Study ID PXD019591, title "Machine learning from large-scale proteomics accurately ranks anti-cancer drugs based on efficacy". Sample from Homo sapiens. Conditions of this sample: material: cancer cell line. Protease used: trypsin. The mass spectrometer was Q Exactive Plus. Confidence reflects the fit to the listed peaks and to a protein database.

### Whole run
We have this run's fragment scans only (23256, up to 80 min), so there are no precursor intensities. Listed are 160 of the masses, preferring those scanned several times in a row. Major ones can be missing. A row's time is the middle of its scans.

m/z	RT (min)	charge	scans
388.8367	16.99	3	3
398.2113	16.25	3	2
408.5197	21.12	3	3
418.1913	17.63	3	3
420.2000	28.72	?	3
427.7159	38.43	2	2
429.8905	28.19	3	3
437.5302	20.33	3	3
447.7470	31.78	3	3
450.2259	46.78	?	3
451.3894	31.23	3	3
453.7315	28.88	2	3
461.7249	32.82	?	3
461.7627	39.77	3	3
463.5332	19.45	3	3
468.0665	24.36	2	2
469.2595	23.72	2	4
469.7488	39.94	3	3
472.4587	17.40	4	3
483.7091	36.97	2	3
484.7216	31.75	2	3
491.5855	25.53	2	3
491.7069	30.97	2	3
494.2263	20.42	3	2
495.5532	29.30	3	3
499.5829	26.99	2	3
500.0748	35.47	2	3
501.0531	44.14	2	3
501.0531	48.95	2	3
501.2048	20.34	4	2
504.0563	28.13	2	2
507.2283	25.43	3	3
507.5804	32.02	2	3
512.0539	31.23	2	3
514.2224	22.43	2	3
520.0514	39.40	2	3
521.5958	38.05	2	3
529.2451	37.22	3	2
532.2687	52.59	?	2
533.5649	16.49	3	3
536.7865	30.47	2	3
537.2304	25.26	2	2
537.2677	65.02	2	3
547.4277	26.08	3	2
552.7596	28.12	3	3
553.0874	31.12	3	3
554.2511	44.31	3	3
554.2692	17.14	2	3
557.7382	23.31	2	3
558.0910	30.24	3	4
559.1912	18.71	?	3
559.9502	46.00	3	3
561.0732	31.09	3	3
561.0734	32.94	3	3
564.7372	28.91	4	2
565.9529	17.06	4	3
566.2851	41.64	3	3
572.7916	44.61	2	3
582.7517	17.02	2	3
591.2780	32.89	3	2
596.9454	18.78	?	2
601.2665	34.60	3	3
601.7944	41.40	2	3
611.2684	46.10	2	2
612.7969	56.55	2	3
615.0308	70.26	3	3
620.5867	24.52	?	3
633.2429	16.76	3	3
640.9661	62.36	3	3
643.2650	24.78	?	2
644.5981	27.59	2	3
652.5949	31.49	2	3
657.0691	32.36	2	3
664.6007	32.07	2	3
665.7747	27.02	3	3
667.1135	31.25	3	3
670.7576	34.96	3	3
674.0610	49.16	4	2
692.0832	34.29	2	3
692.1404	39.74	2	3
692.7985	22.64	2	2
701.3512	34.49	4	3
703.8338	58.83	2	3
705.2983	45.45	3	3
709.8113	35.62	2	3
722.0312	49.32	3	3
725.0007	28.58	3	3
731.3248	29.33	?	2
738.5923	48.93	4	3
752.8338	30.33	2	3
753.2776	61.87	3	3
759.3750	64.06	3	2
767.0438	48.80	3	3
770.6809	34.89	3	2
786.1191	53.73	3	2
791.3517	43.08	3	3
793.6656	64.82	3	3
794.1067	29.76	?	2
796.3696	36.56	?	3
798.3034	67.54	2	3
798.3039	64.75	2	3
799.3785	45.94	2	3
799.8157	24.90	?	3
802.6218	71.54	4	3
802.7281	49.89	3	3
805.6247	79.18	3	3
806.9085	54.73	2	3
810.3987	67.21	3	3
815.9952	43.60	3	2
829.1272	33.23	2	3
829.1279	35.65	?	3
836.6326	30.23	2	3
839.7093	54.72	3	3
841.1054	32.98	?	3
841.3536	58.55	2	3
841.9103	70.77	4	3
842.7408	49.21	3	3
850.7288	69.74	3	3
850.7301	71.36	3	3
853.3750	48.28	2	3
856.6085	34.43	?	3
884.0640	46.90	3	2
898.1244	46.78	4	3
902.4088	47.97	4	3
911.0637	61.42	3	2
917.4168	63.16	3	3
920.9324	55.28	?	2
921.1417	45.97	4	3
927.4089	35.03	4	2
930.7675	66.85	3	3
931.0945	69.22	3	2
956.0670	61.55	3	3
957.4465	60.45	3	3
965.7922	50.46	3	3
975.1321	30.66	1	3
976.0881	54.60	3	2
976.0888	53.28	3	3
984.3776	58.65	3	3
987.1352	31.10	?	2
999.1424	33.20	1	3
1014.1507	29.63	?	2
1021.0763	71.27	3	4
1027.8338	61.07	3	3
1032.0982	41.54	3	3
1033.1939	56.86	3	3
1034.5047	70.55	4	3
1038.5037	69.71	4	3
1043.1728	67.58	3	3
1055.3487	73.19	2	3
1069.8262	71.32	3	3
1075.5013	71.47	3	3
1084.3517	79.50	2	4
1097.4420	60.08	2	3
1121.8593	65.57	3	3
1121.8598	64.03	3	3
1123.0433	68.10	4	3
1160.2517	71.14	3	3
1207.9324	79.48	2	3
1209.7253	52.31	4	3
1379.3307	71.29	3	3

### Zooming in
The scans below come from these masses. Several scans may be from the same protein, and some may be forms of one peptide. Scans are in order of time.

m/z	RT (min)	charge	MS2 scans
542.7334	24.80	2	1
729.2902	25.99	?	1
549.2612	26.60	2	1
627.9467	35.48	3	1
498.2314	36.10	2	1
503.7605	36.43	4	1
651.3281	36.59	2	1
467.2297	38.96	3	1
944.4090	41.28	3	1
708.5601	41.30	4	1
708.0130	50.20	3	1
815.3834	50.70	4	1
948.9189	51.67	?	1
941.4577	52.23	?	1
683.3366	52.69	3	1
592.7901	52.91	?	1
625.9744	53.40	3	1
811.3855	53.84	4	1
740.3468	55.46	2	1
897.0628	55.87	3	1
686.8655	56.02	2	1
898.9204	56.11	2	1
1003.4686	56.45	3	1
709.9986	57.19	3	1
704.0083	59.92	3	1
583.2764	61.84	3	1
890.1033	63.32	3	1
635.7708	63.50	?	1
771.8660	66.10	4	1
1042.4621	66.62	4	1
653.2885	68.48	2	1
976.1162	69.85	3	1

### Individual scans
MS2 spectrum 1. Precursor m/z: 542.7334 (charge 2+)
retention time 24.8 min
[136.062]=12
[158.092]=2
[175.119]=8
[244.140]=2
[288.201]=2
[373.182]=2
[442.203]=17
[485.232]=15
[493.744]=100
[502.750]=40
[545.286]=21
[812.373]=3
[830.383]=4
Potential peptides:
- RSES(+79.97)PC(+57.02)LR [99%]
Ion assignments: 158.09 [y1-NH3], 175.12 [y1], 244.14 [b2], 288.20 [y2], 373.18 [b3], 442.20 [b4-H3PO4], 493.74 [parent-H3PO4(2+)], 545.29 [y4], 812.37 [b7-H3PO4], 830.38 [y7-H3PO4]

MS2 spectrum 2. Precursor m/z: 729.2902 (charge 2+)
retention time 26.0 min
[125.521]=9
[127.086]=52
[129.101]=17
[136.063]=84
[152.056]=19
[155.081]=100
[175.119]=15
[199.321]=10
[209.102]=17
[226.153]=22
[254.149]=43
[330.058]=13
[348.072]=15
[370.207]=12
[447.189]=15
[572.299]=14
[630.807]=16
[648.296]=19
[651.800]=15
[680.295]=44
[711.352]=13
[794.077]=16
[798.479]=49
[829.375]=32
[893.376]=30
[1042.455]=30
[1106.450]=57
Potential peptides:
- GPVSGS(+79.97)PDSM(+15.99)NASR [85%]
- GPVS(+79.97)GSPDSM(+15.99)NASR [5%]
Positional isomers that this scan does not fully resolve.
Ion assignments (first sequence): 127.09 [a2], 155.08 [b2], 175.12 [y1], 226.15 [a3], 254.15 [b3], 447.19 [y8(2+)], 680.30 [parent-H3PO4(2+)], 829.38 [y8-CH4SO], 893.38 [y8], 1106.45 [y11-H3PO4]

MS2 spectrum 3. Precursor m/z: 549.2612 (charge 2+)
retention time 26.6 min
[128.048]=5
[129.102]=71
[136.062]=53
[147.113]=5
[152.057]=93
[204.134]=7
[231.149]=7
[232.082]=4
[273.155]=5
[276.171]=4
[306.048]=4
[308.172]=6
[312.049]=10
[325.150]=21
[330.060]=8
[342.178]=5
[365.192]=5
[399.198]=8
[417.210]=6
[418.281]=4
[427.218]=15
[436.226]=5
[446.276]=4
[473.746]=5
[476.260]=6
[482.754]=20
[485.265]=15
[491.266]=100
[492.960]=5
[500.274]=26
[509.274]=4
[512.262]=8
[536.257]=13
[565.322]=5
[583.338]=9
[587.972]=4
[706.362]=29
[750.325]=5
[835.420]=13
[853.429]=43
Potential peptides:
- KFGLHGS(+79.97)SGK [85%]
Ion assignments: 129.10 [y1-H2O], 147.11 [y1], 204.13 [y2], 273.16 [y3-H2O], 276.17 [b2], 308.17 [internal GLH], 365.19 [internal GLHG], 417.21 [y5-H3PO4], 418.28 [a4], 427.22 [b9-H3PO4(2+)], 436.23 [y9-H3PO4(2+)], 446.28 [b4], 500.27 [parent-H3PO4(2+)], 565.32 [b5-H2O], 583.34 [b5], 853.43 [b9-H3PO4]

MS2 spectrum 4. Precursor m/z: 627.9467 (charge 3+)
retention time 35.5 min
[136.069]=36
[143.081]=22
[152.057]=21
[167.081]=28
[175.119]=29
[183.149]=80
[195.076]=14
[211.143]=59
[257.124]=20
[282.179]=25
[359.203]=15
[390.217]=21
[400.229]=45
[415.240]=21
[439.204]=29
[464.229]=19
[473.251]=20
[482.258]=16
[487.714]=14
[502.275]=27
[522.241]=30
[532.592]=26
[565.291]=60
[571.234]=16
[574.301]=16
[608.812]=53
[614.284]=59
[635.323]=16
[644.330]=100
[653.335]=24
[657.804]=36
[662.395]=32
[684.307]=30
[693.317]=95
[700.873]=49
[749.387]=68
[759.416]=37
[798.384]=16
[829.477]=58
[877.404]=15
Potential peptides:
- STPLASPSPS(+79.97)PGRS(+79.97)PQR [80%]
- STPLASPS(+79.97)PSPGRS(+79.97)PQR [10%]
- STPLAS(+79.97)PSPSPGRS(+79.97)PQR [5%]
Positional isomers that this scan does not fully resolve.
Ion assignments (first sequence): 175.12 [y1], 282.18 [internal PLA], 390.22 [y7-H3PO4(2+)], 400.23 [y3], 439.20 [y7(2+)], 522.24 [y9-H3PO4(2+)], 571.23 [y9(2+)], 614.28 [y11-H3PO4(2+)], 657.80 [y12-H3PO4(2+)], 693.32 [y13-H3PO4(2+)], 798.38 [y15-H3PO4(2+)], 877.40 [y7]

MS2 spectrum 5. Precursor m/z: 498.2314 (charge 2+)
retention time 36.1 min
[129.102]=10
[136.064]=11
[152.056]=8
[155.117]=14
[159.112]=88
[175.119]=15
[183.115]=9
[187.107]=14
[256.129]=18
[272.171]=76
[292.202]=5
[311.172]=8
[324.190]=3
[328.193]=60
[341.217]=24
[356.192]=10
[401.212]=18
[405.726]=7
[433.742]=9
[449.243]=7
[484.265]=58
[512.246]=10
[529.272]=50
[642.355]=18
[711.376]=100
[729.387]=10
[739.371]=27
Potential peptides:
- SVS(+79.97)LQEPR [99%]
Ion assignments: 159.11 [a2], 175.12 [y1], 187.11 [b2], 256.13 [b3-H3PO4], 272.17 [y2], 356.19 [y6-H3PO4(2+)], 401.21 [y3], 405.73 [y7-H3PO4(2+)], 449.24 [parent-H3PO4(2+)], 512.25 [y4-NH3], 529.27 [y4], 642.36 [y5], 711.38 [y6-H3PO4]

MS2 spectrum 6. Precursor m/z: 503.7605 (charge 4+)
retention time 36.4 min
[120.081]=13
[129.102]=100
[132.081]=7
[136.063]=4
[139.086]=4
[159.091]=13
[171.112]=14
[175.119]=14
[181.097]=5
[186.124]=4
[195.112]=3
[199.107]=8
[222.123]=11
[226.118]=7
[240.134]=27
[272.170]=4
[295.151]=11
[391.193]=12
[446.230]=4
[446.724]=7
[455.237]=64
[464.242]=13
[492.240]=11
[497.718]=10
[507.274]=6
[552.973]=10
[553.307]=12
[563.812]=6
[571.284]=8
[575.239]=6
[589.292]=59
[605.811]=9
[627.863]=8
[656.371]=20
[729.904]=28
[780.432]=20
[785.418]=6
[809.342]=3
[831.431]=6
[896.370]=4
Potential peptides:
- EKPTFGKLS(+79.97)INKPTSER [99%]
Ion assignments: 120.08 [immonium F], 171.11 [internal PT-CO], 175.12 [y1], 181.10 [internal PT-H2O], 186.12 [internal GK], 199.11 [internal PT], 240.13 [b2-H2O], 295.15 [y5(2+)], 391.19 [y3], 492.24 [y4], 507.27 [y9-H3PO4(2+)], 563.81 [y10-H3PO4(2+)], 571.28 [y5-H2O], 589.29 [y5], 627.86 [y11-H3PO4(2+)], 656.37 [y12-H3PO4(2+)], 729.90 [y13-H3PO4(2+)], 780.43 [y14-H3PO4(2+)], 831.43 [y7]

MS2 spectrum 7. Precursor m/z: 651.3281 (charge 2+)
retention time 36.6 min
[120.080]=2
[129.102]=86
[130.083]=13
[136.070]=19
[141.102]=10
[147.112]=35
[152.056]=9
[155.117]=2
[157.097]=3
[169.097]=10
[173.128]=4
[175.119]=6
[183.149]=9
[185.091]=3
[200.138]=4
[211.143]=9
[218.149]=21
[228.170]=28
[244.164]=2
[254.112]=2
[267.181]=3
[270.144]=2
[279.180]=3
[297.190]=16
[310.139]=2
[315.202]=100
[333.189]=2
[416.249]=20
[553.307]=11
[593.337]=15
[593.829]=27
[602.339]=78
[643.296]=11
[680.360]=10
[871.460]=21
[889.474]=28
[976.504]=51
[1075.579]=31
Potential peptides:
- KVS(+79.97)LNTYTPAK [99%]
Ion assignments: 129.10 [y1-H2O], 141.10 [internal PA-CO], 147.11 [y1], 169.10 [internal PA], 200.14 [y2-H2O], 211.14 [b2-NH3], 218.15 [y2], 228.17 [b2], 270.14 [internal TPA], 297.19 [b3-H3PO4], 315.20 [y3], 416.25 [y4], 602.34 [parent-H3PO4(2+)], 680.36 [y6], 889.47 [b8-H3PO4], 976.50 [y9-H3PO4], 1075.58 [y10-H3PO4]

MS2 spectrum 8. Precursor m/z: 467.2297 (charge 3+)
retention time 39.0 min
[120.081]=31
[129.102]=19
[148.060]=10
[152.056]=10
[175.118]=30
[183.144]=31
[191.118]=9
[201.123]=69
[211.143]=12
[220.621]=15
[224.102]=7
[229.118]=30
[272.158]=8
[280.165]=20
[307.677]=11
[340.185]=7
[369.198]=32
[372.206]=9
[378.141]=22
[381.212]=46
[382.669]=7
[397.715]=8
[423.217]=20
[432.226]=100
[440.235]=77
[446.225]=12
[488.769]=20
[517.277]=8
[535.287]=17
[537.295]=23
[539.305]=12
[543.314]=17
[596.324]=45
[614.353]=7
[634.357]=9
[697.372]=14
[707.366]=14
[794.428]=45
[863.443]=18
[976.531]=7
Potential peptides:
- VEPLS(+79.97)PTGVAGHR [99%]
Ion assignments: 175.12 [y1], 201.12 [a2], 211.14 [internal PL], 220.62 [y4(2+)], 229.12 [b2], 340.19 [y7-H2O(2+)], 369.20 [y3], 378.14 [internal PLS(+79.97)], 397.72 [y8(2+)], 432.23 [y9-H3PO4(2+)], 440.24 [y4], 488.77 [y10-H3PO4(2+)], 537.30 [y11-H3PO4(2+)], 539.31 [y5], 596.32 [y6], 697.37 [y7], 794.43 [y8], 863.44 [y9-H3PO4], 976.53 [y10-H3PO4]

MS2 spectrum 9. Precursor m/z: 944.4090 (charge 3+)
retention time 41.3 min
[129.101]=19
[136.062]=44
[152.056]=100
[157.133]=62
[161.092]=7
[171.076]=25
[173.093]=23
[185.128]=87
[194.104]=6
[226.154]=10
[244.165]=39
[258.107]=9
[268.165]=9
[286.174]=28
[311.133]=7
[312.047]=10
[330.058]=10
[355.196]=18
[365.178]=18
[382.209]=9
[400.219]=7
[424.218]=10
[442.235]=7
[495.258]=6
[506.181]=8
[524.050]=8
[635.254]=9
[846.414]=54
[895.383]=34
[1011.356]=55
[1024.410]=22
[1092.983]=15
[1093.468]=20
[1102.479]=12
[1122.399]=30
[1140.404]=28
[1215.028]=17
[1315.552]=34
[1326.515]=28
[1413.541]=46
Potential peptides:
- LATSSASSQSHTFISSVESEC(+57.02)HSS(+79.97)PK [75%]
- LATSSASSQSHTFISSVESEC(+57.02)HS(+79.97)SPK [10%]
Positional isomers that this scan does not fully resolve.
Ion assignments (first sequence): 129.10 [y1-H2O], 157.13 [a2], 173.09 [internal AT], 185.13 [b2], 226.15 [y2-H2O], 244.17 [y2], 268.17 [b3-H2O], 286.17 [b3], 355.20 [b4-H2O], 400.22 [y4-H3PO4], 442.24 [b5-H2O], 506.18 [y8(2+)], 635.25 [y5], 846.41 [b17(2+)], 1011.36 [y8], 1122.40 [y9-H2O], 1140.40 [y9], 1315.55 [y12-H3PO4], 1326.52 [y11], 1413.54 [y12]

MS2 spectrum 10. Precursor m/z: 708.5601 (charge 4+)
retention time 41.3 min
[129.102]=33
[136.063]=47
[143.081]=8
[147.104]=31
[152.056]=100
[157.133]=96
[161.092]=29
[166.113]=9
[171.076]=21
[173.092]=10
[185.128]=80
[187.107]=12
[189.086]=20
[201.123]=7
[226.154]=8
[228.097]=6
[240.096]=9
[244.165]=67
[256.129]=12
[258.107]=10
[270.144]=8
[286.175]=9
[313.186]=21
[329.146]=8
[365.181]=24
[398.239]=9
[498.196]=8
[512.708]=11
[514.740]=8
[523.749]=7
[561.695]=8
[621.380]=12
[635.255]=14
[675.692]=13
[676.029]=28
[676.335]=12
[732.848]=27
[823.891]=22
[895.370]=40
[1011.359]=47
Potential peptides:
- LATSSASSQSHTFISSVESEC(+57.02)HSS(+79.97)PK [85%]
Ion assignments: 129.10 [y1-H2O], 157.13 [a2], 185.13 [b2], 226.15 [y2-H2O], 244.17 [y2], 286.18 [b3], 313.19 [y3-H3PO4], 498.20 [y4], 561.70 [y9-H2O(2+)], 635.26 [y5], 1011.36 [y8]

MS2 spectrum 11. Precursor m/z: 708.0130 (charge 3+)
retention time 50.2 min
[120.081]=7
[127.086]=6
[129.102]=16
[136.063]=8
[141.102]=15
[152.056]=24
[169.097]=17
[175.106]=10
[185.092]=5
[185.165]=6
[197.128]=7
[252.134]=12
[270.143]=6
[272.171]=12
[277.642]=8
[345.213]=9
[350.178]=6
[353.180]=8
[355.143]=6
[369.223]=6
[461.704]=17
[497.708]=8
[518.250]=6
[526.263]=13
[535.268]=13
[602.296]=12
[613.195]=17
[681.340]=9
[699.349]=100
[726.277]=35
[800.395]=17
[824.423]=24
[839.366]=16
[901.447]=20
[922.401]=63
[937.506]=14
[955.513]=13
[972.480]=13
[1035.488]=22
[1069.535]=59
Potential peptides:
- RSS(+79.97)SDLITLPATTPPC(+57.02)PTK [35%]
- RS(+79.97)SSDLITLPATTPPC(+57.02)PTK [35%]
- RSSS(+79.97)DLITLPATTPPC(+57.02)PTK [30%]
Positional isomers that this scan does not fully resolve.
Ion assignments (first sequence): 129.10 [y1-H2O], 141.10 [internal PA-CO], 169.10 [internal PA], 252.13 [internal PAT-H2O], 270.14 [internal PAT], 345.21 [y3], 350.18 [y6(2+)], 355.14 [internal PPC(+57.02)], 461.70 [b8-H2O(2+)], 518.25 [b9-H2O(2+)], 526.26 [y10-H2O(2+)], 535.27 [y10(2+)], 602.30 [y5], 613.20 [b5], 681.34 [y6-H2O], 699.35 [y6], 726.28 [b6], 800.40 [y7], 839.37 [b7], 901.45 [y8], 922.40 [b8-H2O], 955.51 [b9-H3PO4], 972.48 [y9], 1035.49 [b9-H2O], 1069.54 [y10]

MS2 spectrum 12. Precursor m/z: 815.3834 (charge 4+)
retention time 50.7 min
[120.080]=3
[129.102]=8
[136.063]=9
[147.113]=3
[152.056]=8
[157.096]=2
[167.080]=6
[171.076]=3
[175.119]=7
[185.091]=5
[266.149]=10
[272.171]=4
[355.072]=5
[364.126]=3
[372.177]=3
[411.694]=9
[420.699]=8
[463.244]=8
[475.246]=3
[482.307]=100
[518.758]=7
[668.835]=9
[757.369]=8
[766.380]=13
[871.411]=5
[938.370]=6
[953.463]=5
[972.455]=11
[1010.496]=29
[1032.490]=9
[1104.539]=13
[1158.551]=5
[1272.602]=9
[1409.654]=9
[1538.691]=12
Potential peptides:
- S(+79.97)PVKPM(+15.99)DSITSPSIAELHNSVTNC(+57.02)DPPLR [90%]
Ion assignments: 157.10 [internal SP-CO], 167.08 [b2-H3PO4], 175.12 [y1], 185.09 [internal SP], 266.15 [b3-H3PO4], 364.13 [b3], 420.70 [b8-H3PO4(2+)], 482.31 [y4], 757.37 [y6], 871.41 [y7], 938.37 [b8], 972.46 [y8], 1010.50 [y18(2+)], 1104.54 [y20(2+)], 1158.55 [y10], 1272.60 [y11], 1409.65 [y12]

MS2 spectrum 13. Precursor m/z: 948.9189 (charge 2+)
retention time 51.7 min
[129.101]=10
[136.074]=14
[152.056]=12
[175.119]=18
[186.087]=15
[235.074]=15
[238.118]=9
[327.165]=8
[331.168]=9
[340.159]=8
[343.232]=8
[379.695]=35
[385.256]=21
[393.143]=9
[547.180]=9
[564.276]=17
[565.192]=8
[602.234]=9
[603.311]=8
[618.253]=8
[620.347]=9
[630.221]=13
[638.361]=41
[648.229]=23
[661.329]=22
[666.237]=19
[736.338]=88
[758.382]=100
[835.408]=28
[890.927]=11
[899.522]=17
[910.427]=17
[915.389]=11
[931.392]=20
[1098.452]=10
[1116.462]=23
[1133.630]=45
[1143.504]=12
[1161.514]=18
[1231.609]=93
Potential peptides:
- SM(+15.99)GTGDTPGLEVPSS(+79.97)PLR [75%]
- SM(+15.99)GTGDTPGLEVPS(+79.97)SPLR [15%]
Positional isomers that this scan does not fully resolve.
Ion assignments (first sequence): 175.12 [y1], 235.07 [b2], 385.26 [y3], 393.14 [b4], 547.18 [b6-H2O], 565.19 [b6], 638.36 [y6-H3PO4], 648.23 [b7-H2O], 666.24 [b7], 736.34 [y6], 835.41 [y7], 915.39 [b10-H2O], 1133.63 [y11-H3PO4], 1143.50 [b12-H2O], 1161.51 [b12], 1231.61 [y11]

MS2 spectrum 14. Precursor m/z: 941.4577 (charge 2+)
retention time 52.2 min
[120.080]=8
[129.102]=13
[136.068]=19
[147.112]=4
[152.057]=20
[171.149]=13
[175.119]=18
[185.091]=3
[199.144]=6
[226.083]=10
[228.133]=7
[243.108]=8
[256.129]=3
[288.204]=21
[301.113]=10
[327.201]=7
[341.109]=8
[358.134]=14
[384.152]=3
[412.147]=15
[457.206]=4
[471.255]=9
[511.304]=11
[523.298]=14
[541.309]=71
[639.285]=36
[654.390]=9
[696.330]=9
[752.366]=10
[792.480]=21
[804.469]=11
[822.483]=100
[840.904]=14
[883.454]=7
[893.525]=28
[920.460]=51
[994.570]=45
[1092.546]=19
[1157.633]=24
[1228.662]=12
Potential peptides:
- VVQNDAYTAPALPSS(+79.97)IR [70%]
- VVQNDAYTAPALPS(+79.97)SIR [25%]
Positional isomers that this scan does not fully resolve.
Ion assignments (first sequence): 171.15 [a2], 175.12 [y1], 185.09 [internal PS], 199.14 [b2], 228.13 [internal VQ], 243.11 [internal QN], 288.20 [y2], 301.11 [internal NDA], 327.20 [b3], 358.13 [internal QND], 457.21 [internal VQND], 541.31 [y5-H3PO4], 639.29 [y5], 654.39 [y6-H3PO4], 752.37 [y6], 822.48 [y8-H3PO4], 893.53 [y9-H3PO4], 920.46 [y8], 994.57 [y10-H3PO4], 1092.55 [y10], 1157.63 [y11-H3PO4], 1228.66 [y12-H3PO4]

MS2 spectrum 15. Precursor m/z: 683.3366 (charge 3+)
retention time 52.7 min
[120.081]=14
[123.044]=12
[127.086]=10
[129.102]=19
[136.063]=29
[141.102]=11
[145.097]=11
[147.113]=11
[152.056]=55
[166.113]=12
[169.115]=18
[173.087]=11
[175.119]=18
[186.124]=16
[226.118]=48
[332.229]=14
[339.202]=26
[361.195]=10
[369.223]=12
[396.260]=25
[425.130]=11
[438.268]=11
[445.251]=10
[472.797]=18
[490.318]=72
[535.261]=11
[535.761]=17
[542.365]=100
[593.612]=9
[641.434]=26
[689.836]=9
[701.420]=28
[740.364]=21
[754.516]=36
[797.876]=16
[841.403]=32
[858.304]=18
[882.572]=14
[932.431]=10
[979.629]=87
Potential peptides:
- ATNES(+79.97)EDEIPQLVPIGKK [75%]
- AT(+79.97)NESEDEIPQLVPIGKK [15%]
Positional isomers that this scan does not fully resolve.
Ion assignments (first sequence): 129.10 [y1-H2O], 145.10 [a2], 147.11 [y1], 186.12 [internal GK], 226.12 [internal PQ], 332.23 [y3], 339.20 [internal IPQ], 396.26 [internal PIGK], 438.27 [internal PQLV], 490.32 [y9(2+)], 542.37 [y5], 641.43 [y6], 754.52 [y7], 858.30 [b8-H3PO4], 882.57 [y8], 979.63 [y9]

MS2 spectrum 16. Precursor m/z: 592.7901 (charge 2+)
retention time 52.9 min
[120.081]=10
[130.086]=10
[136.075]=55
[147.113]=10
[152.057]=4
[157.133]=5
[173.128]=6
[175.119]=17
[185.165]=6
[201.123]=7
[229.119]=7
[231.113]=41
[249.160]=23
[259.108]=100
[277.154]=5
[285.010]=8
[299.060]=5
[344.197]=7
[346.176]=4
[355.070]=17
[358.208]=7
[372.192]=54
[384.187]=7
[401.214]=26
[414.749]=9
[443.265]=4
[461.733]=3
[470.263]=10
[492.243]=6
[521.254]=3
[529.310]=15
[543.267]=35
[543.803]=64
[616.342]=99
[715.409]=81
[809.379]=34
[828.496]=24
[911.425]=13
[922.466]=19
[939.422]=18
Potential peptides:
- (+42.01)-S(+79.97)FLVSKPER [99%]
Ion assignments: 120.08 [immonium F], 175.12 [y1], 259.11 [b2-H3PO4], 358.21 [y6(2+)], 372.19 [b3-H3PO4], 384.19 [y3-NH3], 401.21 [y3], 414.75 [y7(2+)], 529.31 [y4], 543.80 [parent-H3PO4(2+)], 616.34 [y5], 715.41 [y6], 828.50 [y7]

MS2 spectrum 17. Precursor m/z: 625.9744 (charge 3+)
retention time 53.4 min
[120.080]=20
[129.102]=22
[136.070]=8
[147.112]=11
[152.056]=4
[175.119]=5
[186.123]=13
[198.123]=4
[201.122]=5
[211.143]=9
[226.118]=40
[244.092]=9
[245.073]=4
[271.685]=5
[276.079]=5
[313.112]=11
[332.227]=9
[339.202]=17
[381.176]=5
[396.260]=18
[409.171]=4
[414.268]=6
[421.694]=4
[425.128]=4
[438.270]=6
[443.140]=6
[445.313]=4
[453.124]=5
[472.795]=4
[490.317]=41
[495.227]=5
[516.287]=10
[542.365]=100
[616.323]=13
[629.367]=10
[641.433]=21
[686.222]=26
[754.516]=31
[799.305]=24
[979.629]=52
Potential peptides:
- NES(+79.97)EDEIPQLVPIGKK [99%]
Ion assignments: 129.10 [y1-H2O], 147.11 [y1], 186.12 [internal GK], 198.12 [internal PQ-CO], 211.14 [internal IP], 226.12 [internal PQ], 244.09 [b2], 271.69 [y5(2+)], 313.11 [b3-H3PO4], 332.23 [y3], 339.20 [internal IPQ], 396.26 [internal PIGK], 438.27 [internal PQLV], 445.31 [y4], 490.32 [y9(2+)], 542.37 [y5], 641.43 [y6], 686.22 [b6-H3PO4], 754.52 [y7], 799.31 [b7-H3PO4], 979.63 [y9]

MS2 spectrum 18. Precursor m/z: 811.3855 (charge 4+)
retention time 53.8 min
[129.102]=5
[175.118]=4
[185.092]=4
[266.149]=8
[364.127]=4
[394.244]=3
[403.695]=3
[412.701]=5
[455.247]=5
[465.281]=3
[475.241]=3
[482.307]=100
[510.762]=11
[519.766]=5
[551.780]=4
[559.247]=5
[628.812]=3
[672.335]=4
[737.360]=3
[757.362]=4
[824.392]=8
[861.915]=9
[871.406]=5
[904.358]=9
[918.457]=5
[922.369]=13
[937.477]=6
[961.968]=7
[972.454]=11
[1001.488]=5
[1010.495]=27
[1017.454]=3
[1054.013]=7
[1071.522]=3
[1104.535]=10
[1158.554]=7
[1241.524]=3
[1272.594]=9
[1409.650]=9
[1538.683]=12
Against scan 12, the neutral mass is about 15.99 Da lighter. Recurring here: that scan's y6, y7, y8, y10, y11, y12, y18(2+) and y20(2+). Shifted by that mass: scan 12's b8 to 922.37.
Potential peptides:
- S(+79.97)PVKPMDSITSPSIAELHNSVTNC(+57.02)DPPLR [98%]
Ion assignments: 175.12 [y1], 185.09 [internal SP], 266.15 [b3-H3PO4], 364.13 [b3], 394.24 [b4-H3PO4], 412.70 [b8-H3PO4(2+)], 465.28 [y4-NH3], 482.31 [y4], 519.77 [b10-H3PO4(2+)], 737.36 [b7-H3PO4], 757.36 [y6], 824.39 [b8-H3PO4], 861.92 [y15(2+)], 871.41 [y7], 904.36 [b8-H2O], 918.46 [y16(2+)], 922.37 [b8], 937.48 [b9-H3PO4], 961.97 [y17(2+)], 972.45 [y8], 1001.49 [y18-H2O(2+)], 1010.50 [y18(2+)], 1054.01 [y19(2+)], 1071.52 [y9], 1104.54 [y20(2+)], 1158.55 [y10], 1272.59 [y11], 1409.65 [y12]

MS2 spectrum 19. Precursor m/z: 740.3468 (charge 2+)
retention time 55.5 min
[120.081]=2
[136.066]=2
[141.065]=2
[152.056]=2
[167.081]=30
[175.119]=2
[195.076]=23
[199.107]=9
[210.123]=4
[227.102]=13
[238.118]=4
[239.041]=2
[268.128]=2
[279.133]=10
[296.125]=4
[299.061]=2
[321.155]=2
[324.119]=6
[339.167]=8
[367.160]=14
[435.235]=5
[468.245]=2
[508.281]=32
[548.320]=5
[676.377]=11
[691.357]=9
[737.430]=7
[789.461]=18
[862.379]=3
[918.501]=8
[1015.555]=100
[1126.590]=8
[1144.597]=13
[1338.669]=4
Potential peptides:
- AS(+79.97)PEPELQLRPY [99%]
Ion assignments: 141.07 [b2-H3PO4], 199.11 [internal PE-CO], 227.10 [internal PE], 238.12 [b3-H3PO4], 239.04 [b2], 279.13 [y2], 367.16 [b4-H3PO4], 435.24 [y3], 468.25 [internal PELQ], 508.28 [y8(2+)], 548.32 [y4], 676.38 [y5], 691.36 [parent-H3PO4(2+)], 737.43 [internal PELQLR], 789.46 [y6], 918.50 [y7], 1015.56 [y8], 1126.59 [y9-H2O], 1144.60 [y9]

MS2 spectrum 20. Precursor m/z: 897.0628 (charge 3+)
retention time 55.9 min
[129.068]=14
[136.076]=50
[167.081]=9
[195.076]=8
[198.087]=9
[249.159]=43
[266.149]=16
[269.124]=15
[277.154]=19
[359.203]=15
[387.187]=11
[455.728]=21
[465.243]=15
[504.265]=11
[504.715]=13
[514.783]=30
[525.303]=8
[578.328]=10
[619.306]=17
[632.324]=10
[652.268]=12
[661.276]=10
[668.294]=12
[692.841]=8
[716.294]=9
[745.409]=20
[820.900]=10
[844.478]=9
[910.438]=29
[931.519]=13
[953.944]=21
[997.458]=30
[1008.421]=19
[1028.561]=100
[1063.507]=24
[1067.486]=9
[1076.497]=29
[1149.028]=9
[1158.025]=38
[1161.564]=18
Potential peptides: unknown

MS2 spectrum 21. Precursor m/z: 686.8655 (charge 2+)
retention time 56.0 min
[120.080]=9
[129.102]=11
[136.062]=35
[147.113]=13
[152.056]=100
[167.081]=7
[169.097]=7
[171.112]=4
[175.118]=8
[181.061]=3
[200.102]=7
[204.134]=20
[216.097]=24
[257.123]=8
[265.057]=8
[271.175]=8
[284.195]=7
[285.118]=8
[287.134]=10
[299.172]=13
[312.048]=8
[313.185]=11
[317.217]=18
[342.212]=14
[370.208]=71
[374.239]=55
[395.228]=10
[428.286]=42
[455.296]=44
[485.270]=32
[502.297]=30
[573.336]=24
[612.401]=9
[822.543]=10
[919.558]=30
Potential peptides:
- SQAPS(+79.97)PLAIPAIK [85%]
Ion assignments: 129.10 [y1-H2O], 147.11 [y1], 216.10 [b2], 287.13 [b3], 428.29 [y4], 612.40 [y6], 822.54 [y8]

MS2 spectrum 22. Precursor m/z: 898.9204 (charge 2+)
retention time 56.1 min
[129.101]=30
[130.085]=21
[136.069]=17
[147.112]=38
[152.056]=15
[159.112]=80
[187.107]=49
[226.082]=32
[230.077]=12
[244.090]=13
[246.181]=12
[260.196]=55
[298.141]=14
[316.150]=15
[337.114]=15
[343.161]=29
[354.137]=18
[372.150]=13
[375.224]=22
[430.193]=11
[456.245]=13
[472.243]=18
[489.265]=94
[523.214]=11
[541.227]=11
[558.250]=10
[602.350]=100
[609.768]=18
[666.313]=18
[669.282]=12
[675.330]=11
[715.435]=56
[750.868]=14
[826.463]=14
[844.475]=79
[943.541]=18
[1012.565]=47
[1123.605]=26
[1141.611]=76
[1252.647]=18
Potential peptides:
- SVENQES(+79.97)VEIINDLK [99%]
Ion assignments: 129.10 [y1-H2O], 130.09 [y1-NH3], 147.11 [y1], 159.11 [a2], 187.11 [b2], 230.08 [internal ND], 260.20 [y2], 298.14 [b3-H2O], 316.15 [b3], 343.16 [internal VEN], 372.15 [internal ENQ], 375.22 [y3], 430.19 [b4], 456.25 [internal IIND], 472.24 [y4-NH3], 489.27 [y4], 541.23 [b5-NH3], 558.25 [b5], 602.35 [y5], 669.28 [b6-H2O], 715.44 [y6], 826.46 [y7-H2O], 844.48 [y7], 943.54 [y8], 1012.57 [y9-H3PO4], 1141.61 [y10-H3PO4]

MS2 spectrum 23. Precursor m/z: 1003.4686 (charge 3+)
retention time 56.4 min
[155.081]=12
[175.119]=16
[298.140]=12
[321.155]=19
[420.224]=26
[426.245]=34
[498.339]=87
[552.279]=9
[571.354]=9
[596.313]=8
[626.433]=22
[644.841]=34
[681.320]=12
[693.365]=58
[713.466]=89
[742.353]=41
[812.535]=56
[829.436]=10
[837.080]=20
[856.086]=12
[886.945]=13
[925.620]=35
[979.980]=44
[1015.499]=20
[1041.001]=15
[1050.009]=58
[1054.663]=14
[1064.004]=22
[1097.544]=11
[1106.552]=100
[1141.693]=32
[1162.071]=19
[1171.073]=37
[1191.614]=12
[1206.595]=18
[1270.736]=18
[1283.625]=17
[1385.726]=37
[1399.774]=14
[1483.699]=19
Potential peptides:
- LSGSGPAELS(+79.97)AGEDEEEESELVSKPLLR [99%]
Ion assignments: 155.08 [internal GP], 175.12 [y1], 298.14 [internal PAE], 498.34 [y4], 552.28 [b7-H2O], 571.35 [y10(2+)], 626.43 [y5], 681.32 [b8-H2O], 713.47 [y6], 812.54 [y7], 829.44 [y14(2+)], 886.95 [y15(2+)], 925.62 [y8], 979.98 [y17(2+)], 1015.50 [y18(2+)], 1050.01 [y19-H3PO4(2+)], 1054.66 [y9], 1106.55 [y20-H3PO4(2+)], 1141.69 [y10], 1171.07 [y21-H3PO4(2+)], 1206.60 [y22-H3PO4(2+)], 1270.74 [y11], 1283.63 [y24-H3PO4(2+)], 1399.77 [y12]

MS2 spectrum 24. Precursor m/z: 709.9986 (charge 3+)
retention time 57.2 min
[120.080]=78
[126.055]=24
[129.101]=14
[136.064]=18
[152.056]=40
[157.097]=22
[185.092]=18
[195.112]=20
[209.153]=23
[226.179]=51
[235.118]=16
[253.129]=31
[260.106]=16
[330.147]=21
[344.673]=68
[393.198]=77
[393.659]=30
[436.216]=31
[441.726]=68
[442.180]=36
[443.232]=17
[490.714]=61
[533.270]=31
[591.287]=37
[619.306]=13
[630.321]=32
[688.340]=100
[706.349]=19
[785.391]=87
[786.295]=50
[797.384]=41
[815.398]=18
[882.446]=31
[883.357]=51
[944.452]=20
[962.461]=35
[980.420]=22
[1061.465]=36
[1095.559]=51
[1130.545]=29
Potential peptides:
- IPMTPTSSFVSPPPPTAS(+79.97)PH [85%]
Ion assignments: 120.08 [immonium F], 157.10 [internal SP-CO], 185.09 [internal SP], 195.11 [internal PP], 235.12 [y2-H2O], 253.13 [y2], 330.15 [internal PMT], 344.67 [y7-H3PO4(2+)], 393.20 [y8-H3PO4(2+)], 393.66 [y7(2+)], 441.73 [y9-H3PO4(2+)], 442.18 [y8(2+)], 443.23 [b4], 490.71 [y9(2+)], 591.29 [y6-H3PO4], 619.31 [internal PTSSFV], 688.34 [y7-H3PO4], 785.39 [y8-H3PO4], 797.38 [b8-H2O], 815.40 [b8], 882.45 [y9-H3PO4], 883.36 [y8], 944.45 [b9-H2O], 962.46 [b9], 980.42 [y9], 1130.55 [b11-H2O]

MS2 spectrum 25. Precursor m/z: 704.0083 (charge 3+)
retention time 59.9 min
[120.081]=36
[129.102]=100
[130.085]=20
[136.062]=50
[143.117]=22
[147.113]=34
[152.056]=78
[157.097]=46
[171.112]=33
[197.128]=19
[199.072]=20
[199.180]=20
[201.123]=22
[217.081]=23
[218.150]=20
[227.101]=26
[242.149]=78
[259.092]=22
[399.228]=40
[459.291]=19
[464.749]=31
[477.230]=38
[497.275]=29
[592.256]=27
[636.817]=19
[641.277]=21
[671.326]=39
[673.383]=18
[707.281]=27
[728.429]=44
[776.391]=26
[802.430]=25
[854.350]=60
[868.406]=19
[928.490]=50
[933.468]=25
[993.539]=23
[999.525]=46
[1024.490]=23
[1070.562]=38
Potential peptides:
- GAILSEEELAAMS(+79.97)PTAAAVAK [90%]
Ion assignments: 129.10 [y1-H2O], 130.09 [y1-NH3], 147.11 [y1], 201.12 [y2-NH3], 218.15 [y2], 242.15 [b3], 399.23 [y9-H3PO4(2+)], 459.29 [y5], 464.75 [y10-H3PO4(2+)], 728.43 [y8], 928.49 [y10-H3PO4], 999.53 [y11-H3PO4], 1070.56 [y12-H3PO4]

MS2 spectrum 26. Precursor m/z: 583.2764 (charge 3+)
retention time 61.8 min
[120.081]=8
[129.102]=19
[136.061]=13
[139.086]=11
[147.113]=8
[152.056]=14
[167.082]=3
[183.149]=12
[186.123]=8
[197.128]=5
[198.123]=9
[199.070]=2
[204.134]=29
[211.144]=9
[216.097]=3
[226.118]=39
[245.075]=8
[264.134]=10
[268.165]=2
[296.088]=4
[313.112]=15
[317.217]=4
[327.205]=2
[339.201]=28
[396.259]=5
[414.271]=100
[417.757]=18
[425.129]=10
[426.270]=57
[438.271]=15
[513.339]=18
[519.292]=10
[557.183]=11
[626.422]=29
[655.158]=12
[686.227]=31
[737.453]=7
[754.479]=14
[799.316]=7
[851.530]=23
Compared with scan 17, this peptide measures about 128.09 Da lighter. Recurring here: scan 17's y1. Moved by the same mass: scan 17's y3 to 204.13 (y2 here), y4 to 317.22 (y3 here), y5 to 414.27 (y4 here), y6 to 513.34 (y5 here), y7 to 626.42 (y6 here).
Potential peptides:
- NES(+79.97)EDEIPQLVPIGK [99%]
Ion assignments: 129.10 [y1-H2O], 147.11 [y1], 183.15 [internal IP-CO], 186.12 [y2-H2O], 197.13 [internal VP], 198.12 [internal PQ-CO], 204.13 [y2], 211.14 [internal IP], 216.10 [a2], 226.12 [internal PQ], 245.08 [internal ED], 268.17 [internal PIG], 313.11 [b3-H3PO4], 317.22 [y3], 339.20 [internal IPQ], 396.26 [y4-H2O], 414.27 [y4], 417.76 [y8-NH3(2+)], 426.27 [y8(2+)], 438.27 [internal PQLV], 513.34 [y5], 557.18 [b5-H3PO4], 626.42 [y6], 655.16 [b5], 686.23 [b6-H3PO4], 737.45 [y7-NH3], 754.48 [y7], 799.32 [b7-H3PO4], 851.53 [y8]

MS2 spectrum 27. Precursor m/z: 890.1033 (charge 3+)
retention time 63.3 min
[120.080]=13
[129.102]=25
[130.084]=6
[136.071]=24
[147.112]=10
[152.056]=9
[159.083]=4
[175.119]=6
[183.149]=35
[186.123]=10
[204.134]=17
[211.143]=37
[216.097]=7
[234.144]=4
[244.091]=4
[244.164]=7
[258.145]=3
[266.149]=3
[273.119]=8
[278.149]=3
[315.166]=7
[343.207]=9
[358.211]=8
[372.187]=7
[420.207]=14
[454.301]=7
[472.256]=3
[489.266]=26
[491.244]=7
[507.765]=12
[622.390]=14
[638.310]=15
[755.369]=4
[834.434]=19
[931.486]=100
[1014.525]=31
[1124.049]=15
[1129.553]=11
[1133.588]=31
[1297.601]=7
Potential peptides:
- IPLFNTDVDNLEGKT(+79.97)PPVFASEGK [99%]
Ion assignments: 120.08 [immonium F], 129.10 [y1-H2O], 130.08 [y1-NH3], 147.11 [y1], 183.15 [a2], 186.12 [y2-H2O], 204.13 [y2], 211.14 [b2], 216.10 [internal NT], 315.17 [y3-H2O], 358.21 [internal PLF], 420.21 [y4], 472.26 [internal PLFN], 491.24 [y5], 507.77 [y10-H3PO4(2+)], 638.31 [y6], 834.43 [y8], 931.49 [y9], 1014.53 [y10-H3PO4], 1124.05 [y21-H3PO4(2+)], 1129.55 [b10]

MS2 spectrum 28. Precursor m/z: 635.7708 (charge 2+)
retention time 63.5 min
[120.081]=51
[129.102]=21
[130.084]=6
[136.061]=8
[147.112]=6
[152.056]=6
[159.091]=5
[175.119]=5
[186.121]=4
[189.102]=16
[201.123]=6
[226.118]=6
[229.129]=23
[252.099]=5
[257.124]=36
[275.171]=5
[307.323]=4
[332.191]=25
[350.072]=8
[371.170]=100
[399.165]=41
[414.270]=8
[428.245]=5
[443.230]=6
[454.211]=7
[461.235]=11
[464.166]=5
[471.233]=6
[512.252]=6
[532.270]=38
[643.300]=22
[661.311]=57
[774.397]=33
Potential peptides:
- (-17.03)-QAS(+79.97)FLEAEGGAK [99%]
Ion assignments: 120.08 [immonium F], 129.10 [y1-H2O], 130.08 [y1-NH3], 147.11 [y1], 201.12 [y2-NH3], 252.10 [b3-H3PO4], 275.17 [y3], 332.19 [y4], 350.07 [b3], 399.17 [b4-H3PO4], 461.24 [y5], 512.25 [b5-H3PO4], 532.27 [y6], 643.30 [y7-H2O], 661.31 [y7], 774.40 [y8]

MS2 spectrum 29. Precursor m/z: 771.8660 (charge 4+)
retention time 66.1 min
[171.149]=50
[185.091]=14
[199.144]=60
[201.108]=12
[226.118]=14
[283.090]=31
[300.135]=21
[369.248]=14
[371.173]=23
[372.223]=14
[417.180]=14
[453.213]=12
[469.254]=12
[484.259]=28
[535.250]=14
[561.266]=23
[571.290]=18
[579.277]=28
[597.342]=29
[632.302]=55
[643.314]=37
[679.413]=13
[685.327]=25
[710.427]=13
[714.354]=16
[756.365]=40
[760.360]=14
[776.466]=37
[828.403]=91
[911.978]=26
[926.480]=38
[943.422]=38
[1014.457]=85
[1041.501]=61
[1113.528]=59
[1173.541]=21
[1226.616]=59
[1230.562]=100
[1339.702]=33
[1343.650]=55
Potential peptides:
- TTPPEAAQNGQS(+79.97)PMAALILVADNAGGSHASK [45%]
- TT(+79.97)PPEAAQNGQSPMAALILVADNAGGSHASK [40%]
Positional isomers that this scan does not fully resolve.
Ion assignments (first sequence): 185.09 [b2-H2O], 371.17 [internal PMAA], 484.26 [internal PMAAL], 579.28 [b6-H2O], 597.34 [internal PMAALI], 643.31 [y7], 714.35 [y8], 828.40 [y9], 911.98 [y19(2+)], 943.42 [y10], 1014.46 [y11], 1113.53 [y12], 1226.62 [y13], 1339.70 [y14]
Probable co-eluting peptide: VVIGMDVAASEFFR (2+), giving 199.14 [b2], 369.25 [b4], 469.25 [y3], 685.33 [y5], 756.37 [y6], 1041.50 [y9]

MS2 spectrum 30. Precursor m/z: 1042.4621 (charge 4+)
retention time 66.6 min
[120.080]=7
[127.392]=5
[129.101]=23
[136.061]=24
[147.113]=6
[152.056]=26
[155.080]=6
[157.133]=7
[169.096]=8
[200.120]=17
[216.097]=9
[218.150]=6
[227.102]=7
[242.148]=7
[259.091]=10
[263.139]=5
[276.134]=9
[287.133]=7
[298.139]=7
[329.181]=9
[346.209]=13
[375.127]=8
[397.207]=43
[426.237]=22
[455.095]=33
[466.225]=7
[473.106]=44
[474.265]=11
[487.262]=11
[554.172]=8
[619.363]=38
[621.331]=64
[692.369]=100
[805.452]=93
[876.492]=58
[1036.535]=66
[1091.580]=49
Potential peptides:
- KAPEPEEEIEEVEES(+79.97)EDEGEDPALDSLSQAIAFQQAK [50%]
- KAPEPEEEIEEVEESEDEGEDPALDS(+79.97)LSQAIAFQQAK [40%]
Positional isomers that this scan does not fully resolve.
Ion assignments (first sequence): 120.08 [immonium F], 129.10 [y1-H2O], 147.11 [y1], 169.10 [internal AP], 216.10 [internal SQ], 218.15 [y2], 227.10 [internal PE], 259.09 [internal EE], 276.13 [internal FQ], 287.13 [internal SQA], 298.14 [internal APE], 329.18 [y3-NH3], 346.21 [y3], 397.21 [internal DPAL], 426.24 [b4], 474.27 [y4], 621.33 [y5], 692.37 [y6], 805.45 [y7], 876.49 [y8], 1091.58 [y10]

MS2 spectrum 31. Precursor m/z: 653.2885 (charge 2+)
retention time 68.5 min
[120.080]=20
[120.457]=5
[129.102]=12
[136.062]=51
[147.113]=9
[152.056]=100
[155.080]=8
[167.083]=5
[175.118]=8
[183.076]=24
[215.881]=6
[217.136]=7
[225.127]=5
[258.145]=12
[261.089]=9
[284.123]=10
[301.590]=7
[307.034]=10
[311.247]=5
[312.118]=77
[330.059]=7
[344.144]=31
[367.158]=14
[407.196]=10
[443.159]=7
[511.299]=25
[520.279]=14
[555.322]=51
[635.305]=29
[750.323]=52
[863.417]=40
Potential peptides:
- (-17.03)-QAEMLDDLMEK [99%]
Ion assignments: 129.10 [y1-H2O], 147.11 [y1], 155.08 [a2], 183.08 [b2], 258.15 [y2-H2O], 261.09 [internal EM], 284.12 [a3], 312.12 [b3], 344.14 [internal LDD], 367.16 [y6-NH3(2+)], 407.20 [y3], 443.16 [b4], 520.28 [y4], 635.31 [y5], 863.42 [y7]

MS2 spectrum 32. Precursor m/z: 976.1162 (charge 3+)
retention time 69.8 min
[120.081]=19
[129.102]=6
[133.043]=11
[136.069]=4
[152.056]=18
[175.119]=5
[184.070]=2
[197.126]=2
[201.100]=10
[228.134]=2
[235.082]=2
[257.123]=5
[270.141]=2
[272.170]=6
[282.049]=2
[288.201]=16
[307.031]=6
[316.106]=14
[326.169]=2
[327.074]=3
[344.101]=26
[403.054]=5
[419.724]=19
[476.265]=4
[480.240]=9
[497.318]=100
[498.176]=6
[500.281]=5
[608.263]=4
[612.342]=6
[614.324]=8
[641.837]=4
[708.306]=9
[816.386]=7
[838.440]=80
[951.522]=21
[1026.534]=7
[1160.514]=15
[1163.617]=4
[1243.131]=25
Potential peptides:
- NS(+79.97)C(+57.02)PGPLDSSAFLSSDFLLPEDPKPR [90%]
Ion assignments: 120.08 [immonium F], 133.04 [immonium C(cam)], 175.12 [y1], 184.07 [b2-H3PO4], 272.17 [y2], 282.05 [b2], 326.17 [internal PLD], 344.10 [b3-H3PO4], 419.72 [y7(2+)], 476.27 [y8(2+)], 480.24 [internal PGPLD], 497.32 [y4], 498.18 [b5-H3PO4], 612.34 [y5], 708.31 [b7-H3PO4], 838.44 [y7], 951.52 [y8], 1243.13 [y23(2+)]

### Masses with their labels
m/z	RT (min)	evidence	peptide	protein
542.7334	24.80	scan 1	RSES(+79.97)PC(+57.02)LR	SATB2
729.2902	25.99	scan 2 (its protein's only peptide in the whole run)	GPVSGS(+79.97)PDSM(+15.99)NASR (site uncertain)	IKBKB (rests on one peptide)
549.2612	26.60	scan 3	KFGLHGS(+79.97)SGK	-
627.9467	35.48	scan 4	STPLASPSPS(+79.97)PGRS(+79.97)PQR (site uncertain)	AHCTF1
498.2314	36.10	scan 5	SVS(+79.97)LQEPR	RHBDF2
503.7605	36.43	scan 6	EKPTFGKLS(+79.97)INKPTSER	NDC80
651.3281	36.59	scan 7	KVS(+79.97)LNTYTPAK	PPIP5K2
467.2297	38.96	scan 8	VEPLS(+79.97)PTGVAGHR	CAMSAP1
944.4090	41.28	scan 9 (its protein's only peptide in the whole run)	LATSSASSQSHTFISSVESEC(+57.02)HSS(+79.97)PK (site uncertain)	MASTL (rests on one peptide)
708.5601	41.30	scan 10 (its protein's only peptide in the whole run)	LATSSASSQSHTFISSVESEC(+57.02)HSS(+79.97)PK	MASTL (rests on one peptide)
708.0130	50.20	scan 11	RSS(+79.97)SDLITLPATTPPC(+57.02)PTK (site uncertain)	SH3PXD2A
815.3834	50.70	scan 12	S(+79.97)PVKPM(+15.99)DSITSPSIAELHNSVTNC(+57.02)DPPLR	ZEB2
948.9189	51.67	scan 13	SM(+15.99)GTGDTPGLEVPSS(+79.97)PLR (site uncertain)	ZC3HC1
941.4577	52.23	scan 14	VVQNDAYTAPALPSS(+79.97)IR (site uncertain)	POLDIP3
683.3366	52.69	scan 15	ATNES(+79.97)EDEIPQLVPIGKK (site uncertain)	RSL1D1
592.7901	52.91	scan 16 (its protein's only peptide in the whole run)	(+42.01)-S(+79.97)FLVSKPER	STRADA (rests on one peptide)
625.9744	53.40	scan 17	NES(+79.97)EDEIPQLVPIGKK	RSL1D1
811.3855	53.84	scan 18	S(+79.97)PVKPMDSITSPSIAELHNSVTNC(+57.02)DPPLR	ZEB2
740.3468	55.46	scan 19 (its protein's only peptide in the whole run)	AS(+79.97)PEPELQLRPY	IFIH1 (rests on one peptide)
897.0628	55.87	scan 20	unassigned	-
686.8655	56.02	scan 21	SQAPS(+79.97)PLAIPAIK	NFRKB
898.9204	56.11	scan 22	SVENQES(+79.97)VEIINDLK	AHCTF1
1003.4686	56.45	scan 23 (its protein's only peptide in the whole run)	LSGSGPAELS(+79.97)AGEDEEEESELVSKPLLR	ARHGAP9 (rests on one peptide)
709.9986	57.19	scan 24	IPMTPTSSFVSPPPPTAS(+79.97)PH	IRF2BP2
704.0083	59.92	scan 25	GAILSEEELAAMS(+79.97)PTAAAVAK	TPR
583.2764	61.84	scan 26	NES(+79.97)EDEIPQLVPIGK	RSL1D1
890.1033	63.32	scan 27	IPLFNTDVDNLEGKT(+79.97)PPVFASEGK	PUS7
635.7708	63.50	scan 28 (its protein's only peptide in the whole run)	(-17.03)-QAS(+79.97)FLEAEGGAK	RIN2 (rests on one peptide)
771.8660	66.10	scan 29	TTPPEAAQNGQS(+79.97)PMAALILVADNAGGSHASK (site uncertain)	IRF2BP2
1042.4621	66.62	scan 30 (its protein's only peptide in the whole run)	KAPEPEEEIEEVEES(+79.97)EDEGEDPALDSLSQAIAFQQAK (site uncertain)	ZCRB1 (rests on one peptide)
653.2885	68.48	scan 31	(-17.03)-QAEMLDDLMEK	AK2
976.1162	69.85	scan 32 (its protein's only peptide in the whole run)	NS(+79.97)C(+57.02)PGPLDSSAFLSSDFLLPEDPKPR	MLXIPL (rests on one peptide)

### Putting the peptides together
- Scans 4 and 22: 2 peptides of Protein ELYS (AHCTF1, Q8WYP5). These scans cover residues 1209-1225 and 1878-1892 of its 2266 residues.
- Scans 15, 17 and 26: 3 peptides of Ribosomal L1 domain-containing protein 1 (RSL1D1, O76021). These scans cover residues 357-374 of its 490 residues.
- Scans 24 and 29: 2 peptides of Interferon regulatory factor 2-binding protein 2 (IRF2BP2, Q7Z5L9). These scans cover residues 389-408 and 412-442 of its 587 residues.